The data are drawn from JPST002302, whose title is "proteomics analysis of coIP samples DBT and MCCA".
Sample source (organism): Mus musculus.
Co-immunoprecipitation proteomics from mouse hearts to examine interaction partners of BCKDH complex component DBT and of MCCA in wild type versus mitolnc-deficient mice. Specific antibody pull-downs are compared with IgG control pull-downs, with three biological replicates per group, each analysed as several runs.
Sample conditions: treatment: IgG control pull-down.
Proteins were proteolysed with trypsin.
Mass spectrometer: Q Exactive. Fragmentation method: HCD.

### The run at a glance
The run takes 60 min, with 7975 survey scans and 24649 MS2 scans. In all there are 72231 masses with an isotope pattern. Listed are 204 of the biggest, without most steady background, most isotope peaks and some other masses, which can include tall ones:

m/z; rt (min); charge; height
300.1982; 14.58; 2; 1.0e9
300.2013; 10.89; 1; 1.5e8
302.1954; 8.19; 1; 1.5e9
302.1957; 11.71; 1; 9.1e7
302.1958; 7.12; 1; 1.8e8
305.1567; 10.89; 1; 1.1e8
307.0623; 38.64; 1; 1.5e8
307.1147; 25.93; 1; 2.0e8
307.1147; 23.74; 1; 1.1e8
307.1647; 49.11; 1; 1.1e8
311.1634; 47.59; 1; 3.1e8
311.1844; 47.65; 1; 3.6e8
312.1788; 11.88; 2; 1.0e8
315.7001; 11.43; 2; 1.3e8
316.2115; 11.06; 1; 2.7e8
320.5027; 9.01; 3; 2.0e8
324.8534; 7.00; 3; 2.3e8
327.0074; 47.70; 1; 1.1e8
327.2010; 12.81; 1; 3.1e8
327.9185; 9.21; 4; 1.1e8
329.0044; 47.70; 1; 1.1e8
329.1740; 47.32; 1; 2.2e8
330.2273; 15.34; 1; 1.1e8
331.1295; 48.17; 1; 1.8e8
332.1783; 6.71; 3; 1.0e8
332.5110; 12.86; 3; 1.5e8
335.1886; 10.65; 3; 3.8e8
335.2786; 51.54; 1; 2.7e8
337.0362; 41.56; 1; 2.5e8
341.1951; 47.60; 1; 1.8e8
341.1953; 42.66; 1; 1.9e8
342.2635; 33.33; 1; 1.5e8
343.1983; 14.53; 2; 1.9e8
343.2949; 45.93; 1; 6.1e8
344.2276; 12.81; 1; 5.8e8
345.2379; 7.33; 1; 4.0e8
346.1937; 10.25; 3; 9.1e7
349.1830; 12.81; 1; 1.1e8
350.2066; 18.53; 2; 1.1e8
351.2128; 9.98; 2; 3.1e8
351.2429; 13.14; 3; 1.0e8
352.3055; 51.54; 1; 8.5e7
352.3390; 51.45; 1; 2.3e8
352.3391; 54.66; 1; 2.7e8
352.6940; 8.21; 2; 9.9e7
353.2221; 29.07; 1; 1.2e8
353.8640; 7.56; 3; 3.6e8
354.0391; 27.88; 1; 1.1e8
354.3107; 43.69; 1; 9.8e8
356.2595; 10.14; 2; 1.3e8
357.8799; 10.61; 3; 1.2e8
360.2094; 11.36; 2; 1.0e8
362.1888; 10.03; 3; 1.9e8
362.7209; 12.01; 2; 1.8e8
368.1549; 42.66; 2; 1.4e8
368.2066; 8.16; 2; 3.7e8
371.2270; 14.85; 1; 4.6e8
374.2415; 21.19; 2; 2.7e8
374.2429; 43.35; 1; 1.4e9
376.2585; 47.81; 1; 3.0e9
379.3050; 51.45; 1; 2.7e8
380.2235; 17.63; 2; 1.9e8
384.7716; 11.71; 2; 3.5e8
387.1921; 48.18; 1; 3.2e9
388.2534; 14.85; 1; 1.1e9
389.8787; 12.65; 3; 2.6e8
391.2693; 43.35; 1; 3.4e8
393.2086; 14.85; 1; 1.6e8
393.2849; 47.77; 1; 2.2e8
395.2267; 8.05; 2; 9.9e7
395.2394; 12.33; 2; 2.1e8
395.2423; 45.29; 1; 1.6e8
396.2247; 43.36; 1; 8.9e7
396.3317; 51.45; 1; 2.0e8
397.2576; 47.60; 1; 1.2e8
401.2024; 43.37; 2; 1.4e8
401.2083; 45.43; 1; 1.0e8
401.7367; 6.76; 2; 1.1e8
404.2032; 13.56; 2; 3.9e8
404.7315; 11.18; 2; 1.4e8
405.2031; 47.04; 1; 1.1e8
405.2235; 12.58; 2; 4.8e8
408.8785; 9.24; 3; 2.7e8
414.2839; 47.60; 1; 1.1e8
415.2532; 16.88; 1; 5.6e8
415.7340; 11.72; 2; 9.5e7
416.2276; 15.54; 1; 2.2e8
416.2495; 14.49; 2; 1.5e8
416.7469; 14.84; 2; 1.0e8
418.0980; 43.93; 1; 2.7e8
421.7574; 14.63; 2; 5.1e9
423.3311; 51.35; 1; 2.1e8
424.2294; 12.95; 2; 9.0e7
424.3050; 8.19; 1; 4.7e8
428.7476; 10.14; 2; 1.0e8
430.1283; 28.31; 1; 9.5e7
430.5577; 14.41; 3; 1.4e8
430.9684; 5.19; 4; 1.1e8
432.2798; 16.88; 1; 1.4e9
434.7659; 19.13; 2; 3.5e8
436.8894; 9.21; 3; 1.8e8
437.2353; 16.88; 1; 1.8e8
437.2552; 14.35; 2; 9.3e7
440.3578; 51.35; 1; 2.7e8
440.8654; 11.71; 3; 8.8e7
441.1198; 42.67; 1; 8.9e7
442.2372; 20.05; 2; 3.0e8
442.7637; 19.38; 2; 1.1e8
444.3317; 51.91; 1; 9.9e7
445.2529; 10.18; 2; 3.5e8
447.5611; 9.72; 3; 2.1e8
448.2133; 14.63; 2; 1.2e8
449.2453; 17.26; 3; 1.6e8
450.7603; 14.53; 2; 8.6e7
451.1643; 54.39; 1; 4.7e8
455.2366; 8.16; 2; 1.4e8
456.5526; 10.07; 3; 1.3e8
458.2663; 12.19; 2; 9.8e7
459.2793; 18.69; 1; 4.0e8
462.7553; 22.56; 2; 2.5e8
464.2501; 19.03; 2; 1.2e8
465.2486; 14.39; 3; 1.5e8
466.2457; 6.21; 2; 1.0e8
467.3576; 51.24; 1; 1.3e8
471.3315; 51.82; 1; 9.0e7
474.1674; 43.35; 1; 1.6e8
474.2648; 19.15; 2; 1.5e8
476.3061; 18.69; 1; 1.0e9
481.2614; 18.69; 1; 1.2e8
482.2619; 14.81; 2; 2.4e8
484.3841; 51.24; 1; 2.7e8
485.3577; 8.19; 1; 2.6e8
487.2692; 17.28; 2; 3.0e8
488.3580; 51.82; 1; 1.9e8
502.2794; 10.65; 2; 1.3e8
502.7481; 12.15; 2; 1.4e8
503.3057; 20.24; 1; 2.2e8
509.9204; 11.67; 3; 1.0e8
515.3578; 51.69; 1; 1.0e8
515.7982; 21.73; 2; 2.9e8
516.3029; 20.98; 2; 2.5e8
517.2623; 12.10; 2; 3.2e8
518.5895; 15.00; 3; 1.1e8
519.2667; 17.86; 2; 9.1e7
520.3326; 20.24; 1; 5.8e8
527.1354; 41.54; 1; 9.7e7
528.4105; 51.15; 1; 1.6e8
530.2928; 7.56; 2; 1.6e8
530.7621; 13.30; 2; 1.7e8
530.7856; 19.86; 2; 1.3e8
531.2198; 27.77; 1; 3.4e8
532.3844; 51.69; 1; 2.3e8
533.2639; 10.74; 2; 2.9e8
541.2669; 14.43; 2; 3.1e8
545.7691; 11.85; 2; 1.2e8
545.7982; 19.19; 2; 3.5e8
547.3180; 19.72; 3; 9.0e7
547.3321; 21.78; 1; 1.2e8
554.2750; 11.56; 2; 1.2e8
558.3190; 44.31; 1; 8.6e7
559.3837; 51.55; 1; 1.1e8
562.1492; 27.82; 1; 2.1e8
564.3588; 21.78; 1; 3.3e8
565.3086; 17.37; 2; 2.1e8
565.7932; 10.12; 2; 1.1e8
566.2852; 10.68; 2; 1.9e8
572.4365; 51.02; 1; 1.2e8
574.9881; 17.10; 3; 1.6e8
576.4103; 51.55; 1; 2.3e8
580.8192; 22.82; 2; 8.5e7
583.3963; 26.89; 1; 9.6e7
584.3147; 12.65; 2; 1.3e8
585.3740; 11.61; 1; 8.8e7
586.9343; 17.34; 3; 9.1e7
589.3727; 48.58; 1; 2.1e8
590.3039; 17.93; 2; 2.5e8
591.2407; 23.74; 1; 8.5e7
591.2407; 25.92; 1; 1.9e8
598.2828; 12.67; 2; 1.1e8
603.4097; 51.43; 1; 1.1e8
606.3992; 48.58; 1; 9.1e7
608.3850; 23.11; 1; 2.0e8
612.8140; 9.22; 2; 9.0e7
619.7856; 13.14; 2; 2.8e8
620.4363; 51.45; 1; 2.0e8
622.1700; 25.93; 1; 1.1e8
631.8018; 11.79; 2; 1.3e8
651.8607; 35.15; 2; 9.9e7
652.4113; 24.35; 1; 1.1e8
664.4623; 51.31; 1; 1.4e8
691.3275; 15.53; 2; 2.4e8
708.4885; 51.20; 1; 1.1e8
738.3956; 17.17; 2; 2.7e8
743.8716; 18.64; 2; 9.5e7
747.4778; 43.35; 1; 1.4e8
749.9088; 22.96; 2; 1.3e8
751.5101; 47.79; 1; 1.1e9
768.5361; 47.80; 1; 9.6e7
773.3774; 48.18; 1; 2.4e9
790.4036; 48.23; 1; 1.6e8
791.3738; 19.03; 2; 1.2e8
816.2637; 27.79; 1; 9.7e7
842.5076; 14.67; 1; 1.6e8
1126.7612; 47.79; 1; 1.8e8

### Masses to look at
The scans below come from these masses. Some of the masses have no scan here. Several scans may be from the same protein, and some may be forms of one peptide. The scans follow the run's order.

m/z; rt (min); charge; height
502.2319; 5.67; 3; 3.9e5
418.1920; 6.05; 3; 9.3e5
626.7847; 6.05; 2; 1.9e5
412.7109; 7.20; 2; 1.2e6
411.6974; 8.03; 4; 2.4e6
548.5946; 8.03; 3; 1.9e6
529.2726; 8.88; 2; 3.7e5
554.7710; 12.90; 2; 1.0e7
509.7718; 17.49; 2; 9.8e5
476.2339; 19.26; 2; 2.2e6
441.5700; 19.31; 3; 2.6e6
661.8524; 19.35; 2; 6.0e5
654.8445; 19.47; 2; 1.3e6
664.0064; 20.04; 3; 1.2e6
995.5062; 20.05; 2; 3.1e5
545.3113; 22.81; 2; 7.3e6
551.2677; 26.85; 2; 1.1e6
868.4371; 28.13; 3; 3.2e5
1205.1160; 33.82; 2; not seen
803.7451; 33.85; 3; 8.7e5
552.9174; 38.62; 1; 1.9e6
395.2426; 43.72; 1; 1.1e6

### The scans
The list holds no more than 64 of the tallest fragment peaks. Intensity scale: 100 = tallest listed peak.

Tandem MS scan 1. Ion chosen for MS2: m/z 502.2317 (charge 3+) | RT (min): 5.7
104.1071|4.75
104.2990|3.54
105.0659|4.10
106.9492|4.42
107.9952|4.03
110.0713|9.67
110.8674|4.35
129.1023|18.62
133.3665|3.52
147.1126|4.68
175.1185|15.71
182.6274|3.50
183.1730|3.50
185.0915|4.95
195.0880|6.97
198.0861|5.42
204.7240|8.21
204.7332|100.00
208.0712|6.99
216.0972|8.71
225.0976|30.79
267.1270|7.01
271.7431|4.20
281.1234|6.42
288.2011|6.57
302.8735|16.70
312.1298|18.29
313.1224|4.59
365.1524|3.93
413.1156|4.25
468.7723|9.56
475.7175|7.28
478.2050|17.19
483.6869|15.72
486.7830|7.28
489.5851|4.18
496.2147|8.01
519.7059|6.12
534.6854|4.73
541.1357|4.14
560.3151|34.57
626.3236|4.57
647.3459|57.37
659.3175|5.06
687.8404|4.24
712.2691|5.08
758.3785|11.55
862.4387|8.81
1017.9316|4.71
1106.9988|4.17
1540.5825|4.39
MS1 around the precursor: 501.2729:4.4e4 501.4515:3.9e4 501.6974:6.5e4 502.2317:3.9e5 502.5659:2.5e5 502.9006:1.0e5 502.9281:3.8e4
Explained peaks: y1 (175.1185) | y2 (288.2011) | y5 (560.3151) | y6 (647.3459) | y8 (862.4387) | b2 (225.0976) | b3 (312.1298) | b5 (496.2147) | y7-NH3 (758.3785) | b5-H2O (478.2050) | b6-H2O 2+ (313.1224) | b7-H2O (712.2691) | int. SP (185.0915) | int. SQ-H2O (198.0861) | int. SQ (216.0972) | immonium H (110.0713)
Interpretation: SHSPSM(+15.99)SQSGSQLR (confidence 99%)

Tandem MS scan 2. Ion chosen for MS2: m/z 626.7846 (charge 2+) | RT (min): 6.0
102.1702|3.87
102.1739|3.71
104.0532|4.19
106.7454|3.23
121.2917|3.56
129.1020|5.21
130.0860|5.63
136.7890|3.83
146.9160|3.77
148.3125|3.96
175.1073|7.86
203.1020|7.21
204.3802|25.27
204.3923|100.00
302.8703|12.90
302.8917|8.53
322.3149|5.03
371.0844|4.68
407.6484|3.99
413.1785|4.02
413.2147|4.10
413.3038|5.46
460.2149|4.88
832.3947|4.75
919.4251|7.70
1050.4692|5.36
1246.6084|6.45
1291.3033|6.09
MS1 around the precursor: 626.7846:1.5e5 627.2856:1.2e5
Explained peaks: y6 (832.3947) | y7 (919.4251) | y7 2+ (460.2149) | y8 (1050.4692) | b2 (203.1020) | y1-H2O (129.1020) | y1-NH3 (130.0860) | a2 (175.1073) | immonium M (104.0532)
Interpretation: TTMSHYQQEK (confidence 90%)

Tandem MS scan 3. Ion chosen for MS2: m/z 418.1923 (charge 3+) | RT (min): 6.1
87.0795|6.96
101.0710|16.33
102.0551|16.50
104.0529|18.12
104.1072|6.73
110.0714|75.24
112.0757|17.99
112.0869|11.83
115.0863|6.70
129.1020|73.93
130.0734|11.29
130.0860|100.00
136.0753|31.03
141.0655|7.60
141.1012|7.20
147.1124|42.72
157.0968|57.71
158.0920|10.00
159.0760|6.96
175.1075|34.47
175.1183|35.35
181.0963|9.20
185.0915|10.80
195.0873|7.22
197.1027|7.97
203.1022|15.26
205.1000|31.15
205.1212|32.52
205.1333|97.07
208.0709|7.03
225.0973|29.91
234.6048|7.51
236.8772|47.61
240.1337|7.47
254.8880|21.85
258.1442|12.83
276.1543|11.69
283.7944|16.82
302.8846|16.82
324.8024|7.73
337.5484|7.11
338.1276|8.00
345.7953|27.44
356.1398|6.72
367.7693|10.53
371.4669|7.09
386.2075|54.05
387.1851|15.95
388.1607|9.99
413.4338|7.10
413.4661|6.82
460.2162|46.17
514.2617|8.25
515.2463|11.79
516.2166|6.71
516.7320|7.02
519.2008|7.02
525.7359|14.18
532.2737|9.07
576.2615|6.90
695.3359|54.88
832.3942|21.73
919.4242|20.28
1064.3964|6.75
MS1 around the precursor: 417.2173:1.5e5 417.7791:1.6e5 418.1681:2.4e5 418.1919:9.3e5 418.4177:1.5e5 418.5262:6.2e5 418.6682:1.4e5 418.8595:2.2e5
Same neutral mass as scan 2, at another charge and at about the same time. Recurring here: scan 2's b2, y6, y7 and y7 2+.
Explained peaks: y1 (147.1124) | y2 (276.1543) | y4 (532.2737) | y5 (695.3359) | y6 (832.3942) | y7 (919.4242) | y7 2+ (460.2162) | y8 2+ (525.7359) | y9 2+ (576.2615) | b2 (203.1022) | y1-H2O (129.1020) | y1-NH3 (130.0860) | y2-H2O (258.1442) | y3-NH3 (387.1851) | y4-H2O (514.2617) | y4-NH3 (515.2463) | y8-H2O 2+ (516.7320) | b2-H2O (185.0915) | a2 (175.1075) | int. SH-CO (197.1027) | int. SH (225.0973) | int. MSH-H2O (338.1276) | int. MSH (356.1398) | int. SHY (388.1607) | int. SHYQ (516.2166) | int. MSHY (519.2008) | immonium Q (101.0710) | immonium E (102.0551) | immonium M (104.0529) | immonium H (110.0714) | immonium Y (136.0753)
Interpretation: TTMSHYQQEK (confidence 99%)

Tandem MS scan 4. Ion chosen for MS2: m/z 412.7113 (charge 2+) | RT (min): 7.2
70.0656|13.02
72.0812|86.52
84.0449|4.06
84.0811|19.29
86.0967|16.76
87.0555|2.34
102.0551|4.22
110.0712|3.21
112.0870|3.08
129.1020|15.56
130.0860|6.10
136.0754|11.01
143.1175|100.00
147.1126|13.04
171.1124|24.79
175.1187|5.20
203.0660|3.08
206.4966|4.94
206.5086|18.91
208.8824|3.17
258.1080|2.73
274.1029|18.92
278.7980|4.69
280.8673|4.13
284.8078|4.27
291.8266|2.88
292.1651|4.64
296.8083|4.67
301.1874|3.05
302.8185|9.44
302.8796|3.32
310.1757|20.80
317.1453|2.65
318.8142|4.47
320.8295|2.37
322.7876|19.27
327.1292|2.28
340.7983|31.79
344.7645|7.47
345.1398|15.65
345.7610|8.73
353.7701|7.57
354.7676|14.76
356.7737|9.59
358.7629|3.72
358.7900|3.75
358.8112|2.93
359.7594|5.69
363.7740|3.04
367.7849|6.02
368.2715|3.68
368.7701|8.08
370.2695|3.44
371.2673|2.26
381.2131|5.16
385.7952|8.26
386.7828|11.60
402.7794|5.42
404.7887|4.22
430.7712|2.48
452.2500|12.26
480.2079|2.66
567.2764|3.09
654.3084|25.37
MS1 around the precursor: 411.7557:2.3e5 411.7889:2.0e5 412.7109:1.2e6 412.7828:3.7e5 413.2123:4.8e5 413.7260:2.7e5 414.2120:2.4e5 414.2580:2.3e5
Explained peaks: y1 (147.1126) | y2 (310.1757) | y3 (381.2131) | y4 (452.2500) | y5 (567.2764) | y6 (654.3084) | b2 (171.1124) | y1-H2O (129.1020) | y1-NH3 (130.0860) | y2-H2O (292.1651) | a2 (143.1175) | int. SD (203.0660) | int. DAA (258.1080) | int. SDA (274.1029) | int. SDAA (345.1398) | immonium V (72.0812) | immonium K-NH3 (84.0811) | immonium Y (136.0754)
Interpretation: AVSDAAYK (confidence 99%)

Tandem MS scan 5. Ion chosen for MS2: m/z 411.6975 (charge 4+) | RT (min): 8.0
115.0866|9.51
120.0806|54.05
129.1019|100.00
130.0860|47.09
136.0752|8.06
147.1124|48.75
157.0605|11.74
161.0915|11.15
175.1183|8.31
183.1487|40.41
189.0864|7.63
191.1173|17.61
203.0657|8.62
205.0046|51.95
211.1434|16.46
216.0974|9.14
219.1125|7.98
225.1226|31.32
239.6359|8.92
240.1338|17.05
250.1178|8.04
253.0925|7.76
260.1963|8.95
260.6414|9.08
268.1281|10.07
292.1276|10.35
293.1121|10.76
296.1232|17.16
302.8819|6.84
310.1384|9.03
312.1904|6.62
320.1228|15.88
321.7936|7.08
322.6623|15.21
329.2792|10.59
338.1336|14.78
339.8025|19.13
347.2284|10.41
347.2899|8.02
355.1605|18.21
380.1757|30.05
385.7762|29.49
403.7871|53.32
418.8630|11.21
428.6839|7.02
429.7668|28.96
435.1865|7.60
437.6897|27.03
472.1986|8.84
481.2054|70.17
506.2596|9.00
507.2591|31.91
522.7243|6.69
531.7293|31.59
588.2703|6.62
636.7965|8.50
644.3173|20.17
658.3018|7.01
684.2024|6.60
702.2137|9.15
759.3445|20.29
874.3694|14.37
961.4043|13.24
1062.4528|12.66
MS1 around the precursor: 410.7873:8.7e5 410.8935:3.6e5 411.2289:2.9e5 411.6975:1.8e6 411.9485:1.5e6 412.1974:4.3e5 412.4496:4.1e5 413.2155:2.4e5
Explained peaks: y1 (147.1124) | y2 (260.1963) | y3 (347.2284) | y4 (507.2591) | y5 (644.3173) | y5 2+ (322.6623) | y6 (759.3445) | y6 2+ (380.1757) | y7 (874.3694) | y7 2+ (437.6897) | y7 3+ (292.1276) | y8 (961.4043) | y8 2+ (481.2054) | y9 (1062.4528) | y9 2+ (531.7293) | y10 2+ (588.2703) | y11 2+ (636.7965) | y1-H2O (129.1019) | y1-NH3 (130.0860) | y7-H2O 2+ (428.6839) | y8-H2O 2+ (472.1986) | y9-H2O 2+ (522.7243) | b3-NH3 (355.1605) | a2 (216.0974) | int. PLT (312.1904)
Interpretation: NEKPLTSDDHC(+57.02)SLK (confidence 99%)

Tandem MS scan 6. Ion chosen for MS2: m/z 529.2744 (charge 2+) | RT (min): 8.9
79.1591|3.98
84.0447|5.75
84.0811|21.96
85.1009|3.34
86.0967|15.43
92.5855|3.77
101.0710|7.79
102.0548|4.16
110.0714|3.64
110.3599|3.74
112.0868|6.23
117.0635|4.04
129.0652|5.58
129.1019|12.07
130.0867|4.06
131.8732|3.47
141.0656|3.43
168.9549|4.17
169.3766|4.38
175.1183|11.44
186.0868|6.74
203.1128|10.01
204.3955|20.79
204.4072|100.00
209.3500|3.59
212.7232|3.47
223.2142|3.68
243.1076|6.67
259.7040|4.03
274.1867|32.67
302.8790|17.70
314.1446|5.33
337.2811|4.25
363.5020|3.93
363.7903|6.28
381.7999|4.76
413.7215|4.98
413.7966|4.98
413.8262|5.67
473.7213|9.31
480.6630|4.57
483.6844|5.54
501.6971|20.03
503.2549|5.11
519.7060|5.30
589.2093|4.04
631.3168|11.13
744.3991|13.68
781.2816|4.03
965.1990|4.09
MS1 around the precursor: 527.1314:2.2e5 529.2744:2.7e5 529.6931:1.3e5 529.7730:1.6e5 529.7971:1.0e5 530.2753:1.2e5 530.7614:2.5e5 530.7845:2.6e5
Explained peaks: y1 (175.1183) | y2 (274.1867) | y4 (503.2549) | y5 (631.3168) | y6 (744.3991) | b2 (129.0652) | b3 (186.0868) | b4 (314.1446) | a2 (101.0710) | int. GGQ (243.1076) | immonium Q-NH3 (84.0447) | immonium L/I (86.0967) | immonium R-NH3 (112.0868)
Interpretation: AGGQLQNDVR (confidence 99%)

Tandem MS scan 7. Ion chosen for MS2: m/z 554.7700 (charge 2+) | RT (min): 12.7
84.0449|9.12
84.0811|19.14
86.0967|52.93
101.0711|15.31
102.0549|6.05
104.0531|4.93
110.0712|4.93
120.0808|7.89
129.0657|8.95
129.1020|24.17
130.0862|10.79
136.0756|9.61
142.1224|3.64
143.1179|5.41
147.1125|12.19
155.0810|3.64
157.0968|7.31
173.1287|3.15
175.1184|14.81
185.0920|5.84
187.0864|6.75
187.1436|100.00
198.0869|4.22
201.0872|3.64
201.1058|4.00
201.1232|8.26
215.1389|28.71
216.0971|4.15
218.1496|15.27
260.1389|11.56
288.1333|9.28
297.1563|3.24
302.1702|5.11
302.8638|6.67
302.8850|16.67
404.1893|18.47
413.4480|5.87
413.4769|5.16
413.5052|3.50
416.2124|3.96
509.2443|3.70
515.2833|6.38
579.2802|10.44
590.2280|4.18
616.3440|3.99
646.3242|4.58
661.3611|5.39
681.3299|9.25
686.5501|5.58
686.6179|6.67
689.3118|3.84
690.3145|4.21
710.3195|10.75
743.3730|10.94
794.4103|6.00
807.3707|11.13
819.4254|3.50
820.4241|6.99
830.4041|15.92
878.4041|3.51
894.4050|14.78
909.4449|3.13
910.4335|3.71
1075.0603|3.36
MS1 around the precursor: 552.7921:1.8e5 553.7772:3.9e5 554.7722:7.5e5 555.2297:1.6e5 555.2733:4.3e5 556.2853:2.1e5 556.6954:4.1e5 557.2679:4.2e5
Explained peaks: y1 (147.1125) | y2 (218.1496) | y5 (579.2802) | y6 (710.3195) | y7 (807.3707) | y7 2+ (404.1893) | y8 (894.4050) | b2 (215.1389) | b3 (302.1702) | y1-H2O (129.1020) | y1-NH3 (130.0862) | y2-NH3 (201.1232) | y4-CH4SO (416.2124) | y5-CH4SO (515.2833) | y6-CH4SO (646.3242) | y7-CH4SO (743.3730) | y8-CH4SO (830.4041) | a2 (187.1436) | int. SP-CO (157.0968) | int. SP (185.0920) | int. PMVM(+15.99)D (590.2280) | immonium K-NH3 (84.0811) | immonium L/I (86.0967) | immonium M (104.0531)
Interpretation: TISPMVM(+15.99)DAK (confidence 90%); TISPM(+15.99)VMDAK (confidence 5%)

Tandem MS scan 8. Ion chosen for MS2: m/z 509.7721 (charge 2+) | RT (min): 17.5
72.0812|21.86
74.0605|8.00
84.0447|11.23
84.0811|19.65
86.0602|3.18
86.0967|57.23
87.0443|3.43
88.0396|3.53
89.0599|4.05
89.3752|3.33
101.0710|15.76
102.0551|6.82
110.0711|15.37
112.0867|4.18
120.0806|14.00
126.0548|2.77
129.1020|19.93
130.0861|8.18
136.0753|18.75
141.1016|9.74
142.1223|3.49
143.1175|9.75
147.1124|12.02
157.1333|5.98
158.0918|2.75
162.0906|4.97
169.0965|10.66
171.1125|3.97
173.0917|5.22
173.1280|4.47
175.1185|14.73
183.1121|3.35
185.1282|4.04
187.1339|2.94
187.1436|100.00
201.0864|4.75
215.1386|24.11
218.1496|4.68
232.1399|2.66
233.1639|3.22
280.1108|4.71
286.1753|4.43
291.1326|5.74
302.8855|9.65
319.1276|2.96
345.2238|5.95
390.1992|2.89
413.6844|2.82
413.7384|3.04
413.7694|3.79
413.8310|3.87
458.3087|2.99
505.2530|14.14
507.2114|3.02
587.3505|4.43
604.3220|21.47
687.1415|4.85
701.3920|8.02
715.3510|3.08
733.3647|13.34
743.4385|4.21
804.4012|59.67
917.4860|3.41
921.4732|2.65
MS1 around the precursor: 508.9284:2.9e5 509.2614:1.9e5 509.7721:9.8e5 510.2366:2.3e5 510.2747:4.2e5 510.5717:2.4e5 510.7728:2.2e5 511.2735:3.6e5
Explained peaks: y1 (175.1185) | y2 (232.1399) | y3 (345.2238) | y4 (505.2530) | y5 (604.3220) | y6 (733.3647) | y7 (804.4012) | y8 (917.4860) | b2 (215.1386) | b3 (286.1753) | y1-NH3 (158.0918) | y6-H2O (715.3510) | a1 (74.0605) | a2 (187.1436) | int. LG-CO (143.1175) | int. LA-CO (157.1333) | int. LG (171.1125) | int. AE-CO (173.0917) | int. LA (185.1282) | int. AE (201.0864) | immonium V (72.0812) | immonium E-H2O (84.0447) | immonium L/I (86.0967) | immonium E (102.0551) | immonium R-NH3 (112.0867)
Interpretation: TLAEVC(+57.02)LGR (confidence 99%)

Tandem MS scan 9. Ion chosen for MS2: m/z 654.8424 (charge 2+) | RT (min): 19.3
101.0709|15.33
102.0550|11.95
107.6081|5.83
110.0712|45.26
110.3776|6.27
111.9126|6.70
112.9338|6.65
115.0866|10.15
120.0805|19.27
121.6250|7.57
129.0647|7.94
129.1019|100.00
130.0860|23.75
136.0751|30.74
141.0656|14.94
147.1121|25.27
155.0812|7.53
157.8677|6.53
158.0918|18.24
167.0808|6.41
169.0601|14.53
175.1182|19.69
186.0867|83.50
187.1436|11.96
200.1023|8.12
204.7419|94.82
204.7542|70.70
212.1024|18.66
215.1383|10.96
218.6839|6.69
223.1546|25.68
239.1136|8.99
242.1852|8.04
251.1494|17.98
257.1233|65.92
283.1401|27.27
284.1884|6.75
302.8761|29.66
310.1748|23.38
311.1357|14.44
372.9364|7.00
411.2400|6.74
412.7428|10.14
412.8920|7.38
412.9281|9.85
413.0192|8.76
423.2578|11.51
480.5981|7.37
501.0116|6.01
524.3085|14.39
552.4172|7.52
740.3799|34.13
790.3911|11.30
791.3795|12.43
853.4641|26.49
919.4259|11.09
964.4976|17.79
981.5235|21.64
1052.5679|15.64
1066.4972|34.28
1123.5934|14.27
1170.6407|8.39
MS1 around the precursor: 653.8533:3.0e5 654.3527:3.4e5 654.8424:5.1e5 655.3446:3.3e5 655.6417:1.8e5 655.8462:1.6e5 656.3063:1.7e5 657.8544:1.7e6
Explained peaks: y1 (147.1121) | y2 (310.1748) | y3 (423.2578) | y4 (524.3085) | y6 (740.3799) | y7 (853.4641) | y8 (981.5235) | y9 (1052.5679) | y10 (1123.5934) | b2 (186.0867) | b3 (257.1233) | y1-H2O (129.1019) | y1-NH3 (130.0860) | y8-NH3 (964.4976) | b2-NH3 (169.0601) | b3-H2O (239.1136) | b4-NH3 (311.1357) | a2 (158.0918) | immonium Q (101.0709) | immonium E (102.0550) | immonium Y (136.0751)
Interpretation: ANAAQLSETLYK (confidence 99%)

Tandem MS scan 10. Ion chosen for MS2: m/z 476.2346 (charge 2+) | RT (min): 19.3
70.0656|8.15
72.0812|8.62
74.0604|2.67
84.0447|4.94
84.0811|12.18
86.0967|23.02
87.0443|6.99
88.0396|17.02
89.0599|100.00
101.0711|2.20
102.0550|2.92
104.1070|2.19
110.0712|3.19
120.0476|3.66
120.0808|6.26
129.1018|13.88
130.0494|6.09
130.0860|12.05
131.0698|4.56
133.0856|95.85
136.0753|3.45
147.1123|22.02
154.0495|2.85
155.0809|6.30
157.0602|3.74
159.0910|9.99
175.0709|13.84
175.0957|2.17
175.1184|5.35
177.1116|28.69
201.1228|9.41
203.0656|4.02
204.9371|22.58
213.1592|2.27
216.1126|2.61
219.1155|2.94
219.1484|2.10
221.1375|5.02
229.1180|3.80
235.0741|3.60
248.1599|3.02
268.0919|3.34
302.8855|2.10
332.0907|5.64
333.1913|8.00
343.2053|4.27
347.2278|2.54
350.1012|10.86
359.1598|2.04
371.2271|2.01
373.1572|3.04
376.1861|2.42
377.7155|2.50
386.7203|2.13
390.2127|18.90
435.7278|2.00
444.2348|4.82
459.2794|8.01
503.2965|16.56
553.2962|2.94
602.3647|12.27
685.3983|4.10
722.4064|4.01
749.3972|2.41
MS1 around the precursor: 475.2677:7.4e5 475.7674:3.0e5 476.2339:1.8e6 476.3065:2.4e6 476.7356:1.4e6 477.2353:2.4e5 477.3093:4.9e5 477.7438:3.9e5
Explained peaks: y1 (147.1123) | y2 (333.1913) | y3 (390.2127) | y4 (503.2965) | y5 (602.3647) | y6 (749.3972) | b2 (203.0656) | b3 (350.1012) | y1-H2O (129.1018) | y1-NH3 (130.0860) | y6-CH4SO (685.3983) | b3-H2O (332.0907) | a1 (88.0396) | a2 (175.0709) | prec-CH4SO 2+ (444.2348) | immonium V (72.0812) | immonium K-NH3 (84.0811) | immonium L/I (86.0967) | immonium W (159.0910)
Interpretation: DSM(+15.99)VLGWK (confidence 99%)

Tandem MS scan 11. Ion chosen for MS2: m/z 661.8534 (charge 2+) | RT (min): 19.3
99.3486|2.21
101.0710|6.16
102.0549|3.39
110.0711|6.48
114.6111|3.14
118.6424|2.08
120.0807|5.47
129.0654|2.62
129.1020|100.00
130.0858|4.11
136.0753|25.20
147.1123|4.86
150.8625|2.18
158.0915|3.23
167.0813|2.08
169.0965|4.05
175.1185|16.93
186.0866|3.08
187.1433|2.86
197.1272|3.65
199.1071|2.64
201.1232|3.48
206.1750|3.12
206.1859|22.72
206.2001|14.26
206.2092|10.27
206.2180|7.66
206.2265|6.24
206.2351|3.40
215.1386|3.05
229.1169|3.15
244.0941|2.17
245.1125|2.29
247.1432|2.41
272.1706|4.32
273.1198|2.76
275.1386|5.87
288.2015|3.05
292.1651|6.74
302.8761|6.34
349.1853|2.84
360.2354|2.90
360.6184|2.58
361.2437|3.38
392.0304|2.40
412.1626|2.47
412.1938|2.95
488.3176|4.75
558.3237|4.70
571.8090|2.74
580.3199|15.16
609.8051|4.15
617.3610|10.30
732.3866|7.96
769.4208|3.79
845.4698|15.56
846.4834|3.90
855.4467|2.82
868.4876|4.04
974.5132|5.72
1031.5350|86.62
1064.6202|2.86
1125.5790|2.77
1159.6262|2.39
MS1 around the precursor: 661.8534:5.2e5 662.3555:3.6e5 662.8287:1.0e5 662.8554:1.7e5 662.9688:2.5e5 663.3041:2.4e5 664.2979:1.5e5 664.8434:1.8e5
Explained peaks: y1 (175.1185) | y2 (288.2015) | y4 (488.3176) | y5 (617.3610) | y6 (732.3866) | y7 (845.4698) | y8 (974.5132) | y9 (1031.5350) | y10 (1159.6262) | y10 2+ (580.3199) | b2 (292.1651) | b3 (349.1853) | y1-NH3 (158.0915) | y10-NH3 2+ (571.8090) | b2-NH3 (275.1386) | int. SL (201.1232) | int. LD (229.1169) | immonium E (102.0549) | immonium Y (136.0753)
Interpretation: YKGELDESLLR (confidence 99%)

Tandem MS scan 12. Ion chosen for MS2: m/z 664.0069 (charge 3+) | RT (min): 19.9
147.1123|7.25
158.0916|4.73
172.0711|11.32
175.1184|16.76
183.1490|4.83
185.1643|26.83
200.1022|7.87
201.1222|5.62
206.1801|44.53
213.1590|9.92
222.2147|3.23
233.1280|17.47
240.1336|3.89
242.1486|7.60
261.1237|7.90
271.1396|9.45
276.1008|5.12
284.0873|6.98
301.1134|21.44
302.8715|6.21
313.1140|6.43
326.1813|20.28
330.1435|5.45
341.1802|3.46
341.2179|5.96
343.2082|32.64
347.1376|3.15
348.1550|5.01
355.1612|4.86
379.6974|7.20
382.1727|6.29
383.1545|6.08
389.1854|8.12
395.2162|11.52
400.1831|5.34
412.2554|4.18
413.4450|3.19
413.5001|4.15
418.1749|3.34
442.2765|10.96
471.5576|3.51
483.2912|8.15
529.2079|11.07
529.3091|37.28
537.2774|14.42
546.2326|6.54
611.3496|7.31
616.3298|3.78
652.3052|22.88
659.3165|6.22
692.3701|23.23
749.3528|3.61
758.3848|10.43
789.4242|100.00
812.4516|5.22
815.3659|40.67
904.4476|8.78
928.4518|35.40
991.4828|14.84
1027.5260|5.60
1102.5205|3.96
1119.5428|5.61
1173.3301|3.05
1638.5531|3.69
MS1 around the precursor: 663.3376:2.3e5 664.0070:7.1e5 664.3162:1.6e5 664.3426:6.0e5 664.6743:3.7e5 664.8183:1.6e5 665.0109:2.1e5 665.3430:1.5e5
Explained peaks: y1 (175.1184) | y3 (343.2082) | y4 (442.2765) | y5 (529.3091) | y6 (692.3701) | y7 (789.4242) | y7 2+ (395.2162) | y8 (904.4476) | y9 (991.4828) | y10 (1119.5428) | b2 (213.1590) | b3 (341.2179) | b4 (412.2554) | b5 (483.2912) | b6 (611.3496) | b7 (758.3848) | y1-NH3 (158.0916) | y3-NH3 (326.1813) | y10-NH3 (1102.5205) | a2 (185.1643) | int. QA (200.1022) | int. PY-CO (233.1280) | int. LQ (242.1486) | int. PY (261.1237) | int. QAA (271.1396) | int. QM(+15.99) (276.1008) | int. PYS-H2O (330.1435) | int. AQM(+15.99) (347.1376) | int. PYS (348.1550) | int. QM(+15.99)L (389.1854) | int. AAQM(+15.99) (418.1749)
Interpretation: LVQAAQM(+15.99)LQSDPYSVPAR (confidence 99%)

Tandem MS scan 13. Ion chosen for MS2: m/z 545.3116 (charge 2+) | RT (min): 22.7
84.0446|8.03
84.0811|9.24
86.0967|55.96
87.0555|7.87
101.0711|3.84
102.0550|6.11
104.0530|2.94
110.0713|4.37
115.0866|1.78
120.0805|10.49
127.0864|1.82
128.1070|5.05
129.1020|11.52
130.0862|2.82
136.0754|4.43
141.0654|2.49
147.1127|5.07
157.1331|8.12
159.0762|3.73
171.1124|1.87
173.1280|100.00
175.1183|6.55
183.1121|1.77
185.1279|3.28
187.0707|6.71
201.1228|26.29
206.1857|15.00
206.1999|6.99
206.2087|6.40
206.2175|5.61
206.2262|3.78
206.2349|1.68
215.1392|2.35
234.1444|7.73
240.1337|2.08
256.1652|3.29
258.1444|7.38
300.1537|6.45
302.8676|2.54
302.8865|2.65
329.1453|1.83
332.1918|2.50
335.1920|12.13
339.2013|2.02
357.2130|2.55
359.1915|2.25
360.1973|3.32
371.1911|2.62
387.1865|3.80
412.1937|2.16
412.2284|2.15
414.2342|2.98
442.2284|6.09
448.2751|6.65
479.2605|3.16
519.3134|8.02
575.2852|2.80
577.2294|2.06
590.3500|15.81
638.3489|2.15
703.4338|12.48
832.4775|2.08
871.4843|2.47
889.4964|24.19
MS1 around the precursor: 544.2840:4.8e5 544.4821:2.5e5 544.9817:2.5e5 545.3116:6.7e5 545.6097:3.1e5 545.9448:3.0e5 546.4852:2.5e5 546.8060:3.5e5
Explained peaks: y1 (147.1127) | y2 (234.1444) | y3 (335.1920) | y4 (448.2751) | y5 (519.3134) | y6 (590.3500) | y7 (703.4338) | y8 (832.4775) | y9 (889.4964) | b2 (201.1228) | b3 (258.1444) | b4 (387.1865) | y1-H2O (129.1020) | y1-NH3 (130.0862) | y9-H2O (871.4843) | b2-H2O (183.1121) | b3-H2O (240.1337) | a2 (173.1280) | a4 (359.1915) | int. IA-CO (157.1331) | int. GE-CO (159.0762) | int. LG (171.1124) | int. IA (185.1279) | int. GE (187.0707) | int. LT (215.1392) | int. IAA (256.1652) | int. LGE (300.1537) | int. AALT (357.2130) | int. GEIA (371.1911) | immonium E-H2O (84.0446) | immonium K-NH3 (84.0811) | immonium L/I (86.0967) | immonium E (102.0550)
Interpretation: SLGEIAALTSK (confidence 99%)

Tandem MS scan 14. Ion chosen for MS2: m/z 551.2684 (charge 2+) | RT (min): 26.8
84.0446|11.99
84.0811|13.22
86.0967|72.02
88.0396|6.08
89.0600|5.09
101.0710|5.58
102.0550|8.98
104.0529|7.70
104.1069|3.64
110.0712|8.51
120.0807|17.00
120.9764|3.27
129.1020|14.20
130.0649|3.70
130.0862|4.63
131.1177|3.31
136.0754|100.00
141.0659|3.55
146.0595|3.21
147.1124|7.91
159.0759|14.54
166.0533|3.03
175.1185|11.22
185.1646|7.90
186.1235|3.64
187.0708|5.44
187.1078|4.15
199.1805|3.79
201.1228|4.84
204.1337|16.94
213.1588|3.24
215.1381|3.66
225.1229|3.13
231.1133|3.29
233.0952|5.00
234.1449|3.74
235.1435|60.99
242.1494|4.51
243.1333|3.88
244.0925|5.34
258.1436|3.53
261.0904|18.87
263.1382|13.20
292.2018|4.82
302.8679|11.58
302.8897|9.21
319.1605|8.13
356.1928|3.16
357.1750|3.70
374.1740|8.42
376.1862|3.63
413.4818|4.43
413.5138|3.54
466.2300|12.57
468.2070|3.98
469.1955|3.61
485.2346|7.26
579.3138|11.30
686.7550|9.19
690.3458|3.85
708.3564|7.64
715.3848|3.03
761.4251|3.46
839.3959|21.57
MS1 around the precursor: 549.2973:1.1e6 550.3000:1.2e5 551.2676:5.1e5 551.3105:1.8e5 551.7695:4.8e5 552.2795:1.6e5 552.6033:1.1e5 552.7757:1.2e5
Explained peaks: y1 (147.1124) | y2 (204.1337) | y3 (319.1605) | y4 (466.2300) | y5 (579.3138) | y6 (708.3564) | y7 (839.3959) | b2 (263.1382) | y1-H2O (129.1020) | y1-NH3 (130.0862) | y2-H2O (186.1235) | y2-NH3 (187.1078) | y6-H2O (690.3458) | a2 (235.1435) | int. EL-CO (215.1381) | int. EL-H2O (225.1229) | int. ME-CO (233.0952) | int. EL (243.1333) | int. ME (261.0904) | int. MEL (374.1740) | int. LFD (376.1862) | immonium E-H2O (84.0446) | immonium K-NH3 (84.0811) | immonium L/I (86.0967) | immonium D (88.0396) | immonium E (102.0550) | immonium M (104.0529) | immonium F (120.0807) | immonium Y (136.0754)
Interpretation: YVMELFDGK (confidence 99%)

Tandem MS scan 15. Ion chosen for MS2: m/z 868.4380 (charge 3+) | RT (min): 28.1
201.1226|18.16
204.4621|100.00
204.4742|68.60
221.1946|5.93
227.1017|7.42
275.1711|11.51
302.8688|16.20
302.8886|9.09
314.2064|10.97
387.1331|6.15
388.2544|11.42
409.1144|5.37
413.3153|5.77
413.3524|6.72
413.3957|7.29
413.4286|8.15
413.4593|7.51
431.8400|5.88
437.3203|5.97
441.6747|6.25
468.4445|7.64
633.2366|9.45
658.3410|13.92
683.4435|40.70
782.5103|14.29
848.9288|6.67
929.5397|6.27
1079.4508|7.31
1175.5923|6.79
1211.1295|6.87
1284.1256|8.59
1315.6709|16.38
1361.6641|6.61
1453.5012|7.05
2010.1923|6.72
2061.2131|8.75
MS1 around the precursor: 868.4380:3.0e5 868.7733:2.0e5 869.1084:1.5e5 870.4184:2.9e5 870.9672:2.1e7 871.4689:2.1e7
Explained peaks: y3 (275.1711) | y4 (388.2544) | y7 (683.4435) | y8 (782.5103) | y9 (929.5397) | y12 (1315.6709) | y12 2+ (658.3410) | b2 (201.1226) | b3 (314.2064) | int. PEC(+57.02) (387.1331) | int. PEC(+57.02)M(+15.99)V (633.2366)
Interpretation: SILIDESTQATEPEC(+57.02)M(+15.99)VPVVLGAK (confidence 90%)

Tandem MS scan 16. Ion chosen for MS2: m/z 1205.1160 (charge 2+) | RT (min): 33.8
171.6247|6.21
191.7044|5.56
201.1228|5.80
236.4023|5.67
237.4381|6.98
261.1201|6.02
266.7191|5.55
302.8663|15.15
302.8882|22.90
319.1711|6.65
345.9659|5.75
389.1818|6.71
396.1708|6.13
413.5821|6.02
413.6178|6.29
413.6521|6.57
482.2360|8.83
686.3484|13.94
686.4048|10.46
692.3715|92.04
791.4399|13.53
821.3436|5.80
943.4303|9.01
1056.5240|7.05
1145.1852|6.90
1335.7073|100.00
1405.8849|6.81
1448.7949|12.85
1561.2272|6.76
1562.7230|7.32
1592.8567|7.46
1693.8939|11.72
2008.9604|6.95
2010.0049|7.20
Explained peaks: y3 (319.1711) | y4 (482.2360) | y6 (692.3715) | y7 (791.4399) | y12 (1335.7073) | y13 (1448.7949) | y15 (1592.8567) | y16 (1693.8939) | b2 (201.1228) | b10-H2O (943.4303) | b11-H2O (1056.5240)
Interpretation: SLLSGEETGSLPGNYLVPIYSGR (confidence 90%)

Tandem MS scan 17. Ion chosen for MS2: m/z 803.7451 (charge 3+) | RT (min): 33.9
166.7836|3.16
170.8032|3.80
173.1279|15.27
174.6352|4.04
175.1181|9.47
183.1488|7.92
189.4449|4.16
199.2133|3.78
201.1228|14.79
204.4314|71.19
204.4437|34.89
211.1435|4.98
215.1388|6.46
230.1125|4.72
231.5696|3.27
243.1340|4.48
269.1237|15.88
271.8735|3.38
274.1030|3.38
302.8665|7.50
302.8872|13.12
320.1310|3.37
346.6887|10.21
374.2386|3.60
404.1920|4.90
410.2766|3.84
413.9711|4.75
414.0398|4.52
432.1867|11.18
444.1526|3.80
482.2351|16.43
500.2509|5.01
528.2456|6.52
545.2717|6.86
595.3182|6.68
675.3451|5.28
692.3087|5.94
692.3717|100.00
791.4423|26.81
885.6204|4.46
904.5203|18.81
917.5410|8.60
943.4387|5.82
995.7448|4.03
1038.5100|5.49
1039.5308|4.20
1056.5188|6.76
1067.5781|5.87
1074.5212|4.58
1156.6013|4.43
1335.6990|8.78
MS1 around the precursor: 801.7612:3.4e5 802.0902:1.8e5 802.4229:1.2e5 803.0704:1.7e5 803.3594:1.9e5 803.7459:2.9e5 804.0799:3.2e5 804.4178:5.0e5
Same neutral mass as scan 16, at another charge and at about the same time. The peaks in common include scan 16's b2, y4, y6, y7 and y12.
Explained peaks: y1 (175.1181) | y4 (482.2351) | y5 (595.3182) | y6 (692.3717) | y6 2+ (346.6887) | y7 (791.4423) | y8 (904.5203) | y9 (1067.5781) | y12 (1335.6990) | b2 (201.1228) | b11 (1074.5212) | y6-NH3 (675.3451) | b10-H2O (943.4387) | b11-H2O (1056.5188) | a2 (173.1279) | int. LP-CO (183.1488) | int. LP (211.1435) | int. PGN (269.1237) | int. SGE (274.1030) | int. PGNY (432.1867) | int. PGNYL (545.2717)
Interpretation: SLLSGEETGSLPGNYLVPIYSGR (confidence 90%)

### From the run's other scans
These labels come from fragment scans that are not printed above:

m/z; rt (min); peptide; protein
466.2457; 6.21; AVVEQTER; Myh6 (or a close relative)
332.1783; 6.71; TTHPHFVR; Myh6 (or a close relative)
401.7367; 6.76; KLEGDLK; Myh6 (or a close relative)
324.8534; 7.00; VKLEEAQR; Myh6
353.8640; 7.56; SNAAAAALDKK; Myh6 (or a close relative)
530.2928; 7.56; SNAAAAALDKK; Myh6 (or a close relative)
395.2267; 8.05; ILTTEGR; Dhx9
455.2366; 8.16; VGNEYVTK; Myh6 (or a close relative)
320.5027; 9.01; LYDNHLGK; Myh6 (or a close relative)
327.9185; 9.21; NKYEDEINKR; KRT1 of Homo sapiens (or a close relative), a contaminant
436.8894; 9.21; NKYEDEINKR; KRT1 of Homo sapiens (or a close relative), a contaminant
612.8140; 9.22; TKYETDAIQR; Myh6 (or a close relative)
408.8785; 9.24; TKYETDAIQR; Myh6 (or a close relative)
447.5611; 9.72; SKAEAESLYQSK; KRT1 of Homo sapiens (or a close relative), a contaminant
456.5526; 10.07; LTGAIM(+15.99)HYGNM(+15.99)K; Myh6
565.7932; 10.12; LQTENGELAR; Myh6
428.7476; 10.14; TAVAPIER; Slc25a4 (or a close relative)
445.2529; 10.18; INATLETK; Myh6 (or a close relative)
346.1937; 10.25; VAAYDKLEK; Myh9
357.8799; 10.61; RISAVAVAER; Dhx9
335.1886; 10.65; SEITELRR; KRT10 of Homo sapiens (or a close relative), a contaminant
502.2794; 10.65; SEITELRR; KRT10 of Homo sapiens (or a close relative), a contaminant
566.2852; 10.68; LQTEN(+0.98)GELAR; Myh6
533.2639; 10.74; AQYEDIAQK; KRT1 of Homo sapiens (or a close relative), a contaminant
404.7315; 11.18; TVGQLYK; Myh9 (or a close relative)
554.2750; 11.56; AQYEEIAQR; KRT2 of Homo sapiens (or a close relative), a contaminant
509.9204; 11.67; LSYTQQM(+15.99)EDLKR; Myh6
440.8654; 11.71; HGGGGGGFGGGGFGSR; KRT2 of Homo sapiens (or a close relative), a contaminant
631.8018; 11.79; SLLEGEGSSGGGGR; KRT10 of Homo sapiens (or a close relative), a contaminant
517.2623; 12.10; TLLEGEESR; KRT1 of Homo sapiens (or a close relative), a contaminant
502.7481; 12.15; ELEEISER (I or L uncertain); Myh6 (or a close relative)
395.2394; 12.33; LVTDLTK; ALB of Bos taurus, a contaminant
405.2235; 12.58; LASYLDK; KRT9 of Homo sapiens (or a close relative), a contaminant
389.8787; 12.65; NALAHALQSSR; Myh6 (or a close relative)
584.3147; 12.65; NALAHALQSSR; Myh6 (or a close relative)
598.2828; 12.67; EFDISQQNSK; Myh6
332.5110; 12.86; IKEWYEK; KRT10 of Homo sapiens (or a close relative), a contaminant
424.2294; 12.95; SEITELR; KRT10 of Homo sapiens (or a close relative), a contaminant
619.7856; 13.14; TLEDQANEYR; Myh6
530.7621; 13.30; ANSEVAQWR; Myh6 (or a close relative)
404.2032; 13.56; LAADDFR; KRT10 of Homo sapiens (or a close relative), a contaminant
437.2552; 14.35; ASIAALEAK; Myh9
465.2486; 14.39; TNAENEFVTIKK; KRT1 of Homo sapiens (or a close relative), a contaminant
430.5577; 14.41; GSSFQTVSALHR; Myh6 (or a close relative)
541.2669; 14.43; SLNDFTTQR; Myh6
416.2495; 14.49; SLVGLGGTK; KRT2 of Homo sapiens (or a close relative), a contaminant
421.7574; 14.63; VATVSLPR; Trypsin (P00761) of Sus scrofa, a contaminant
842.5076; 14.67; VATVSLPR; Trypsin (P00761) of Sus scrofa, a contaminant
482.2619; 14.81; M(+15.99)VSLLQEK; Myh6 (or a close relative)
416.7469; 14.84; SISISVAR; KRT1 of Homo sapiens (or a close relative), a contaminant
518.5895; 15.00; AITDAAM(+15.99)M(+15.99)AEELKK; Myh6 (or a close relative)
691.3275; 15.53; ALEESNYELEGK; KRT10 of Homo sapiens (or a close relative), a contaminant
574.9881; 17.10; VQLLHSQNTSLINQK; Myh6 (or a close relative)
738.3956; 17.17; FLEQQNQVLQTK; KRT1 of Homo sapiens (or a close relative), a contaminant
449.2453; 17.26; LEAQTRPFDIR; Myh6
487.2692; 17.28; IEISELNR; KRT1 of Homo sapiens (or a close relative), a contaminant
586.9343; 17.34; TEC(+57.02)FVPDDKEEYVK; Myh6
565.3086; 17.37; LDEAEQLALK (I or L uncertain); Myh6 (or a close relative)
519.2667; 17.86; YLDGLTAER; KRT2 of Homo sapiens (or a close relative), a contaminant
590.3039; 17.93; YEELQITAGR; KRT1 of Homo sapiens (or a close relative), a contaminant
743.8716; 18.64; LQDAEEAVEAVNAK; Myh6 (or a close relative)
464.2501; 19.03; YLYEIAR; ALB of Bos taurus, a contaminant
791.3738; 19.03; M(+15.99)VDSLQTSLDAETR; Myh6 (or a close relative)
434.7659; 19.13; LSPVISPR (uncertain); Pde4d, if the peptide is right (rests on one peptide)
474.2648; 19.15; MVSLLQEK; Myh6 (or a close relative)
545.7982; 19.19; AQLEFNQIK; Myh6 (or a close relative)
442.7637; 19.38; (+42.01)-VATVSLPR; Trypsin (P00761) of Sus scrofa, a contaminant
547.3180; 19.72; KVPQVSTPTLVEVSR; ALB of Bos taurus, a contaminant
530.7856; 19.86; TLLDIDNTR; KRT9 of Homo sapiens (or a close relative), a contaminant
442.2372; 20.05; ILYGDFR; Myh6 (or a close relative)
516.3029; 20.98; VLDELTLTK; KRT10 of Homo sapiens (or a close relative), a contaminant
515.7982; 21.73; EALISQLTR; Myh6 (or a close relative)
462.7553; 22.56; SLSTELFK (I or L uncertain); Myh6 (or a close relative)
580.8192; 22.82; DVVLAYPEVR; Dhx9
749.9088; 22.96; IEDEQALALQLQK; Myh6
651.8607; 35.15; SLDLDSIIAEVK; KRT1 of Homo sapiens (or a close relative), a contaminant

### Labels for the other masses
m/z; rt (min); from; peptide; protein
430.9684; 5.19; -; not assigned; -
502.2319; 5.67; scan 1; SHSPSM(+15.99)SQSGSQLR; Lmo7
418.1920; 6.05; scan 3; TTMSHYQQEK; Myom1
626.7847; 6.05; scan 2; TTMSHYQQEK; Myom1
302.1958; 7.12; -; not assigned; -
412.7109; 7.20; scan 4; AVSDAAYK; Myom1
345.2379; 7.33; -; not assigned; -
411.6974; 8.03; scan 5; NEKPLTSDDHC(+57.02)SLK; Myom1
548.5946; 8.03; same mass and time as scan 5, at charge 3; NEKPLTSDDHC(+57.02)SLK; Myom1
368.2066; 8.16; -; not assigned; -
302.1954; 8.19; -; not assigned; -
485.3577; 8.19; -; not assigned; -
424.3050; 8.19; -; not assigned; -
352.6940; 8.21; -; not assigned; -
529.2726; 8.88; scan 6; AGGQLQNDVR; Nrap
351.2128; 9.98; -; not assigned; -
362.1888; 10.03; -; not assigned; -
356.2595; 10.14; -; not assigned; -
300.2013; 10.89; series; probably an ethoxylated polymer, one of a series 44.026 Da apart in neutral mass; -
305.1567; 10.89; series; probably an ethoxylated polymer, one of a series 44.026 Da apart in neutral mass; -
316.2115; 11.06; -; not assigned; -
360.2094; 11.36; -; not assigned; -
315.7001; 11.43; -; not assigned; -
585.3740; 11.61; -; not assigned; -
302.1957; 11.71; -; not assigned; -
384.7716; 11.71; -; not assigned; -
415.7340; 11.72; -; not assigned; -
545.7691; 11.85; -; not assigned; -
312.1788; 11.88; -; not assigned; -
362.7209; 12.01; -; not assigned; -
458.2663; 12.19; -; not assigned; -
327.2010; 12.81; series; probably an ethoxylated polymer, one of a series 44.026 Da apart in neutral mass; -
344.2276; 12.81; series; probably an ethoxylated polymer, one of a series 44.026 Da apart in neutral mass; -
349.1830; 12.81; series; probably an ethoxylated polymer, one of a series 44.026 Da apart in neutral mass; -
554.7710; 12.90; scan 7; TISPMVM(+15.99)DAK (site uncertain); Vcl
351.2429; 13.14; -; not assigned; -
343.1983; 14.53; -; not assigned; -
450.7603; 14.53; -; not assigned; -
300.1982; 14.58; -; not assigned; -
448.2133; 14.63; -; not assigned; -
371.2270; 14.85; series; probably an ethoxylated polymer, one of a series 44.026 Da apart in neutral mass; -
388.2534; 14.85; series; probably an ethoxylated polymer, one of a series 44.026 Da apart in neutral mass; -
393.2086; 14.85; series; probably an ethoxylated polymer, one of a series 44.026 Da apart in neutral mass; -
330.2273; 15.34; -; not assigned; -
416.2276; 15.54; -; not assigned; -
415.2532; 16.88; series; probably an ethoxylated polymer, one of a series 44.026 Da apart in neutral mass; -
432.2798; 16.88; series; probably an ethoxylated polymer, one of a series 44.026 Da apart in neutral mass; -
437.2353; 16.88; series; probably an ethoxylated polymer, one of a series 44.026 Da apart in neutral mass; -
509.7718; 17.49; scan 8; TLAEVC(+57.02)LGR; Dsg2
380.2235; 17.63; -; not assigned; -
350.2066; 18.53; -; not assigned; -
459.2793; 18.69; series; probably an ethoxylated polymer, one of a series 44.026 Da apart in neutral mass; -
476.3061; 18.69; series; probably an ethoxylated polymer, one of a series 44.026 Da apart in neutral mass; -
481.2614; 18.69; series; probably an ethoxylated polymer, one of a series 44.026 Da apart in neutral mass; -
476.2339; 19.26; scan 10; DSM(+15.99)VLGWK; Myom1
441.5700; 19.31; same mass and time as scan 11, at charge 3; YKGELDESLLR; Myom1
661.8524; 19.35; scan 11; YKGELDESLLR; Myom1
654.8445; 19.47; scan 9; ANAAQLSETLYK; Nrap
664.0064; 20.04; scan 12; LVQAAQM(+15.99)LQSDPYSVPAR; Vcl
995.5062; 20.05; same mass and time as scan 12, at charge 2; LVQAAQM(+15.99)LQSDPYSVPAR; Vcl
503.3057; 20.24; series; probably an ethoxylated polymer, one of a series 44.026 Da apart in neutral mass; -
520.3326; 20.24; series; probably an ethoxylated polymer, one of a series 44.026 Da apart in neutral mass; -
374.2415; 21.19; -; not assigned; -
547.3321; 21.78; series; probably an ethoxylated polymer, one of a series 44.026 Da apart in neutral mass; -
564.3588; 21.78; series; probably an ethoxylated polymer, one of a series 44.026 Da apart in neutral mass; -
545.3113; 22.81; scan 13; SLGEIAALTSK; Vcl
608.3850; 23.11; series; probably an ethoxylated polymer, one of a series 44.026 Da apart in neutral mass; -
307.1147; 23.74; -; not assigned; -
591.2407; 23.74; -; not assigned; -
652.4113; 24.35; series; probably an ethoxylated polymer, one of a series 44.026 Da apart in neutral mass; -
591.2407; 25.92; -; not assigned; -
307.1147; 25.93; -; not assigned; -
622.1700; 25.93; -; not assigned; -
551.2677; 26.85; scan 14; YVMELFDGK; Myom1
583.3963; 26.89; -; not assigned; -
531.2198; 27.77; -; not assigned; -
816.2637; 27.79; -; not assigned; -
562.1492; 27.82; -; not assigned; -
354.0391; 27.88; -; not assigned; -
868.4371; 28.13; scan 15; SILIDESTQATEPEC(+57.02)M(+15.99)VPVVLGAK; Upf1
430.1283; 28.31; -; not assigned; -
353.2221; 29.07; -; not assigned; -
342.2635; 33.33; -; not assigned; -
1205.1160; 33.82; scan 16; SLLSGEETGSLPGNYLVPIYSGR; Myom1
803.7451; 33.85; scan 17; SLLSGEETGSLPGNYLVPIYSGR; Myom1
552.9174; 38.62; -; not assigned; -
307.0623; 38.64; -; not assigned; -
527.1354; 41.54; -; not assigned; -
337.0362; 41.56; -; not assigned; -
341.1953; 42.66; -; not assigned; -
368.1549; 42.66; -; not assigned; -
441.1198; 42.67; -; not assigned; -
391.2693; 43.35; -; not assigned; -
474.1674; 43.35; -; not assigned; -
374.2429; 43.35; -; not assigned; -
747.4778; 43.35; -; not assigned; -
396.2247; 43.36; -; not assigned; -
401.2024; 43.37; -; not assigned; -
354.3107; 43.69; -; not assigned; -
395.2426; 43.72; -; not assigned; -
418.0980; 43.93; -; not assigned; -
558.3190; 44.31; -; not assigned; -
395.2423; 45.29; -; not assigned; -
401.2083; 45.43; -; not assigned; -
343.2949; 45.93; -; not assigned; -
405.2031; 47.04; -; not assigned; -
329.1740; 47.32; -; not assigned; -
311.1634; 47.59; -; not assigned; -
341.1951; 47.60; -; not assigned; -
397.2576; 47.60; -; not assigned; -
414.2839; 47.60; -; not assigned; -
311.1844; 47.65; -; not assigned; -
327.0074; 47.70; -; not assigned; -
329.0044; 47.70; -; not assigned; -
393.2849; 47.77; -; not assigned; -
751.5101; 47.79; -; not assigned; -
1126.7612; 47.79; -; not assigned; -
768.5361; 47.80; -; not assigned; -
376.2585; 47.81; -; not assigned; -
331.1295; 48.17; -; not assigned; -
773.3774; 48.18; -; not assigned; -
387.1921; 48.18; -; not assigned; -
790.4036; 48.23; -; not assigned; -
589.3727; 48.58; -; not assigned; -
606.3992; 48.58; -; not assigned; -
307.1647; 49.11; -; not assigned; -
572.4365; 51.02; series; probably an ethoxylated polymer, one of a series 44.026 Da apart in neutral mass; -
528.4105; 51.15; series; probably an ethoxylated polymer, one of a series 44.026 Da apart in neutral mass; -
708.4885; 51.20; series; probably an ethoxylated polymer, one of a series 44.026 Da apart in neutral mass; -
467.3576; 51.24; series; probably an ethoxylated polymer, one of a series 44.026 Da apart in neutral mass; -
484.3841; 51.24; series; probably an ethoxylated polymer, one of a series 44.026 Da apart in neutral mass; -
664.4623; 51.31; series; probably an ethoxylated polymer, one of a series 44.026 Da apart in neutral mass; -
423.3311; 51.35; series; probably an ethoxylated polymer, one of a series 44.026 Da apart in neutral mass; -
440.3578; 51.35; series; probably an ethoxylated polymer, one of a series 44.026 Da apart in neutral mass; -
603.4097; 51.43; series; probably an ethoxylated polymer, one of a series 44.026 Da apart in neutral mass; -
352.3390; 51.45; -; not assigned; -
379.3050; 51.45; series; probably an ethoxylated polymer, one of a series 44.026 Da apart in neutral mass; -
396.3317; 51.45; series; probably an ethoxylated polymer, one of a series 44.026 Da apart in neutral mass; -
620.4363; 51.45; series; probably an ethoxylated polymer, one of a series 44.026 Da apart in neutral mass; -
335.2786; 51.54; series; probably an ethoxylated polymer, one of a series 44.026 Da apart in neutral mass; -
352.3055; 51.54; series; probably an ethoxylated polymer, one of a series 44.026 Da apart in neutral mass; -
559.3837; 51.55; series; probably an ethoxylated polymer, one of a series 44.026 Da apart in neutral mass; -
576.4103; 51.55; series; probably an ethoxylated polymer, one of a series 44.026 Da apart in neutral mass; -
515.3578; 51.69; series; probably an ethoxylated polymer, one of a series 44.026 Da apart in neutral mass; -
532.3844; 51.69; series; probably an ethoxylated polymer, one of a series 44.026 Da apart in neutral mass; -
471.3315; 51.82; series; probably an ethoxylated polymer, one of a series 44.026 Da apart in neutral mass; -
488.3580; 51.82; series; probably an ethoxylated polymer, one of a series 44.026 Da apart in neutral mass; -
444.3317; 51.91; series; probably an ethoxylated polymer, one of a series 44.026 Da apart in neutral mass; -
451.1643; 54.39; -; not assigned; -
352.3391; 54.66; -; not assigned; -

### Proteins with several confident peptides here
- Scans 2, 3, 4, 5, 10, 11, 14, 16 and 17: 7 peptides of Myomesin-1 (Myom1, Q62234). These scans cover residues 24-33, 133-155, 353-363, 930-937, 972-979, 1511-1519 and 1591-1604 of its 1667 residues.
- Scans 6 and 9: 2 peptides of Nebulin-related-anchoring protein (Nrap, Q80XB4). These scans cover residues 216-225 and 773-784 of its 1728 residues.
- Scans 7, 12 and 13: 3 peptides of Vinculin (Vcl, Q64727). These scans cover residues 88-105, 434-444 and 793-802 of its 1066 residues.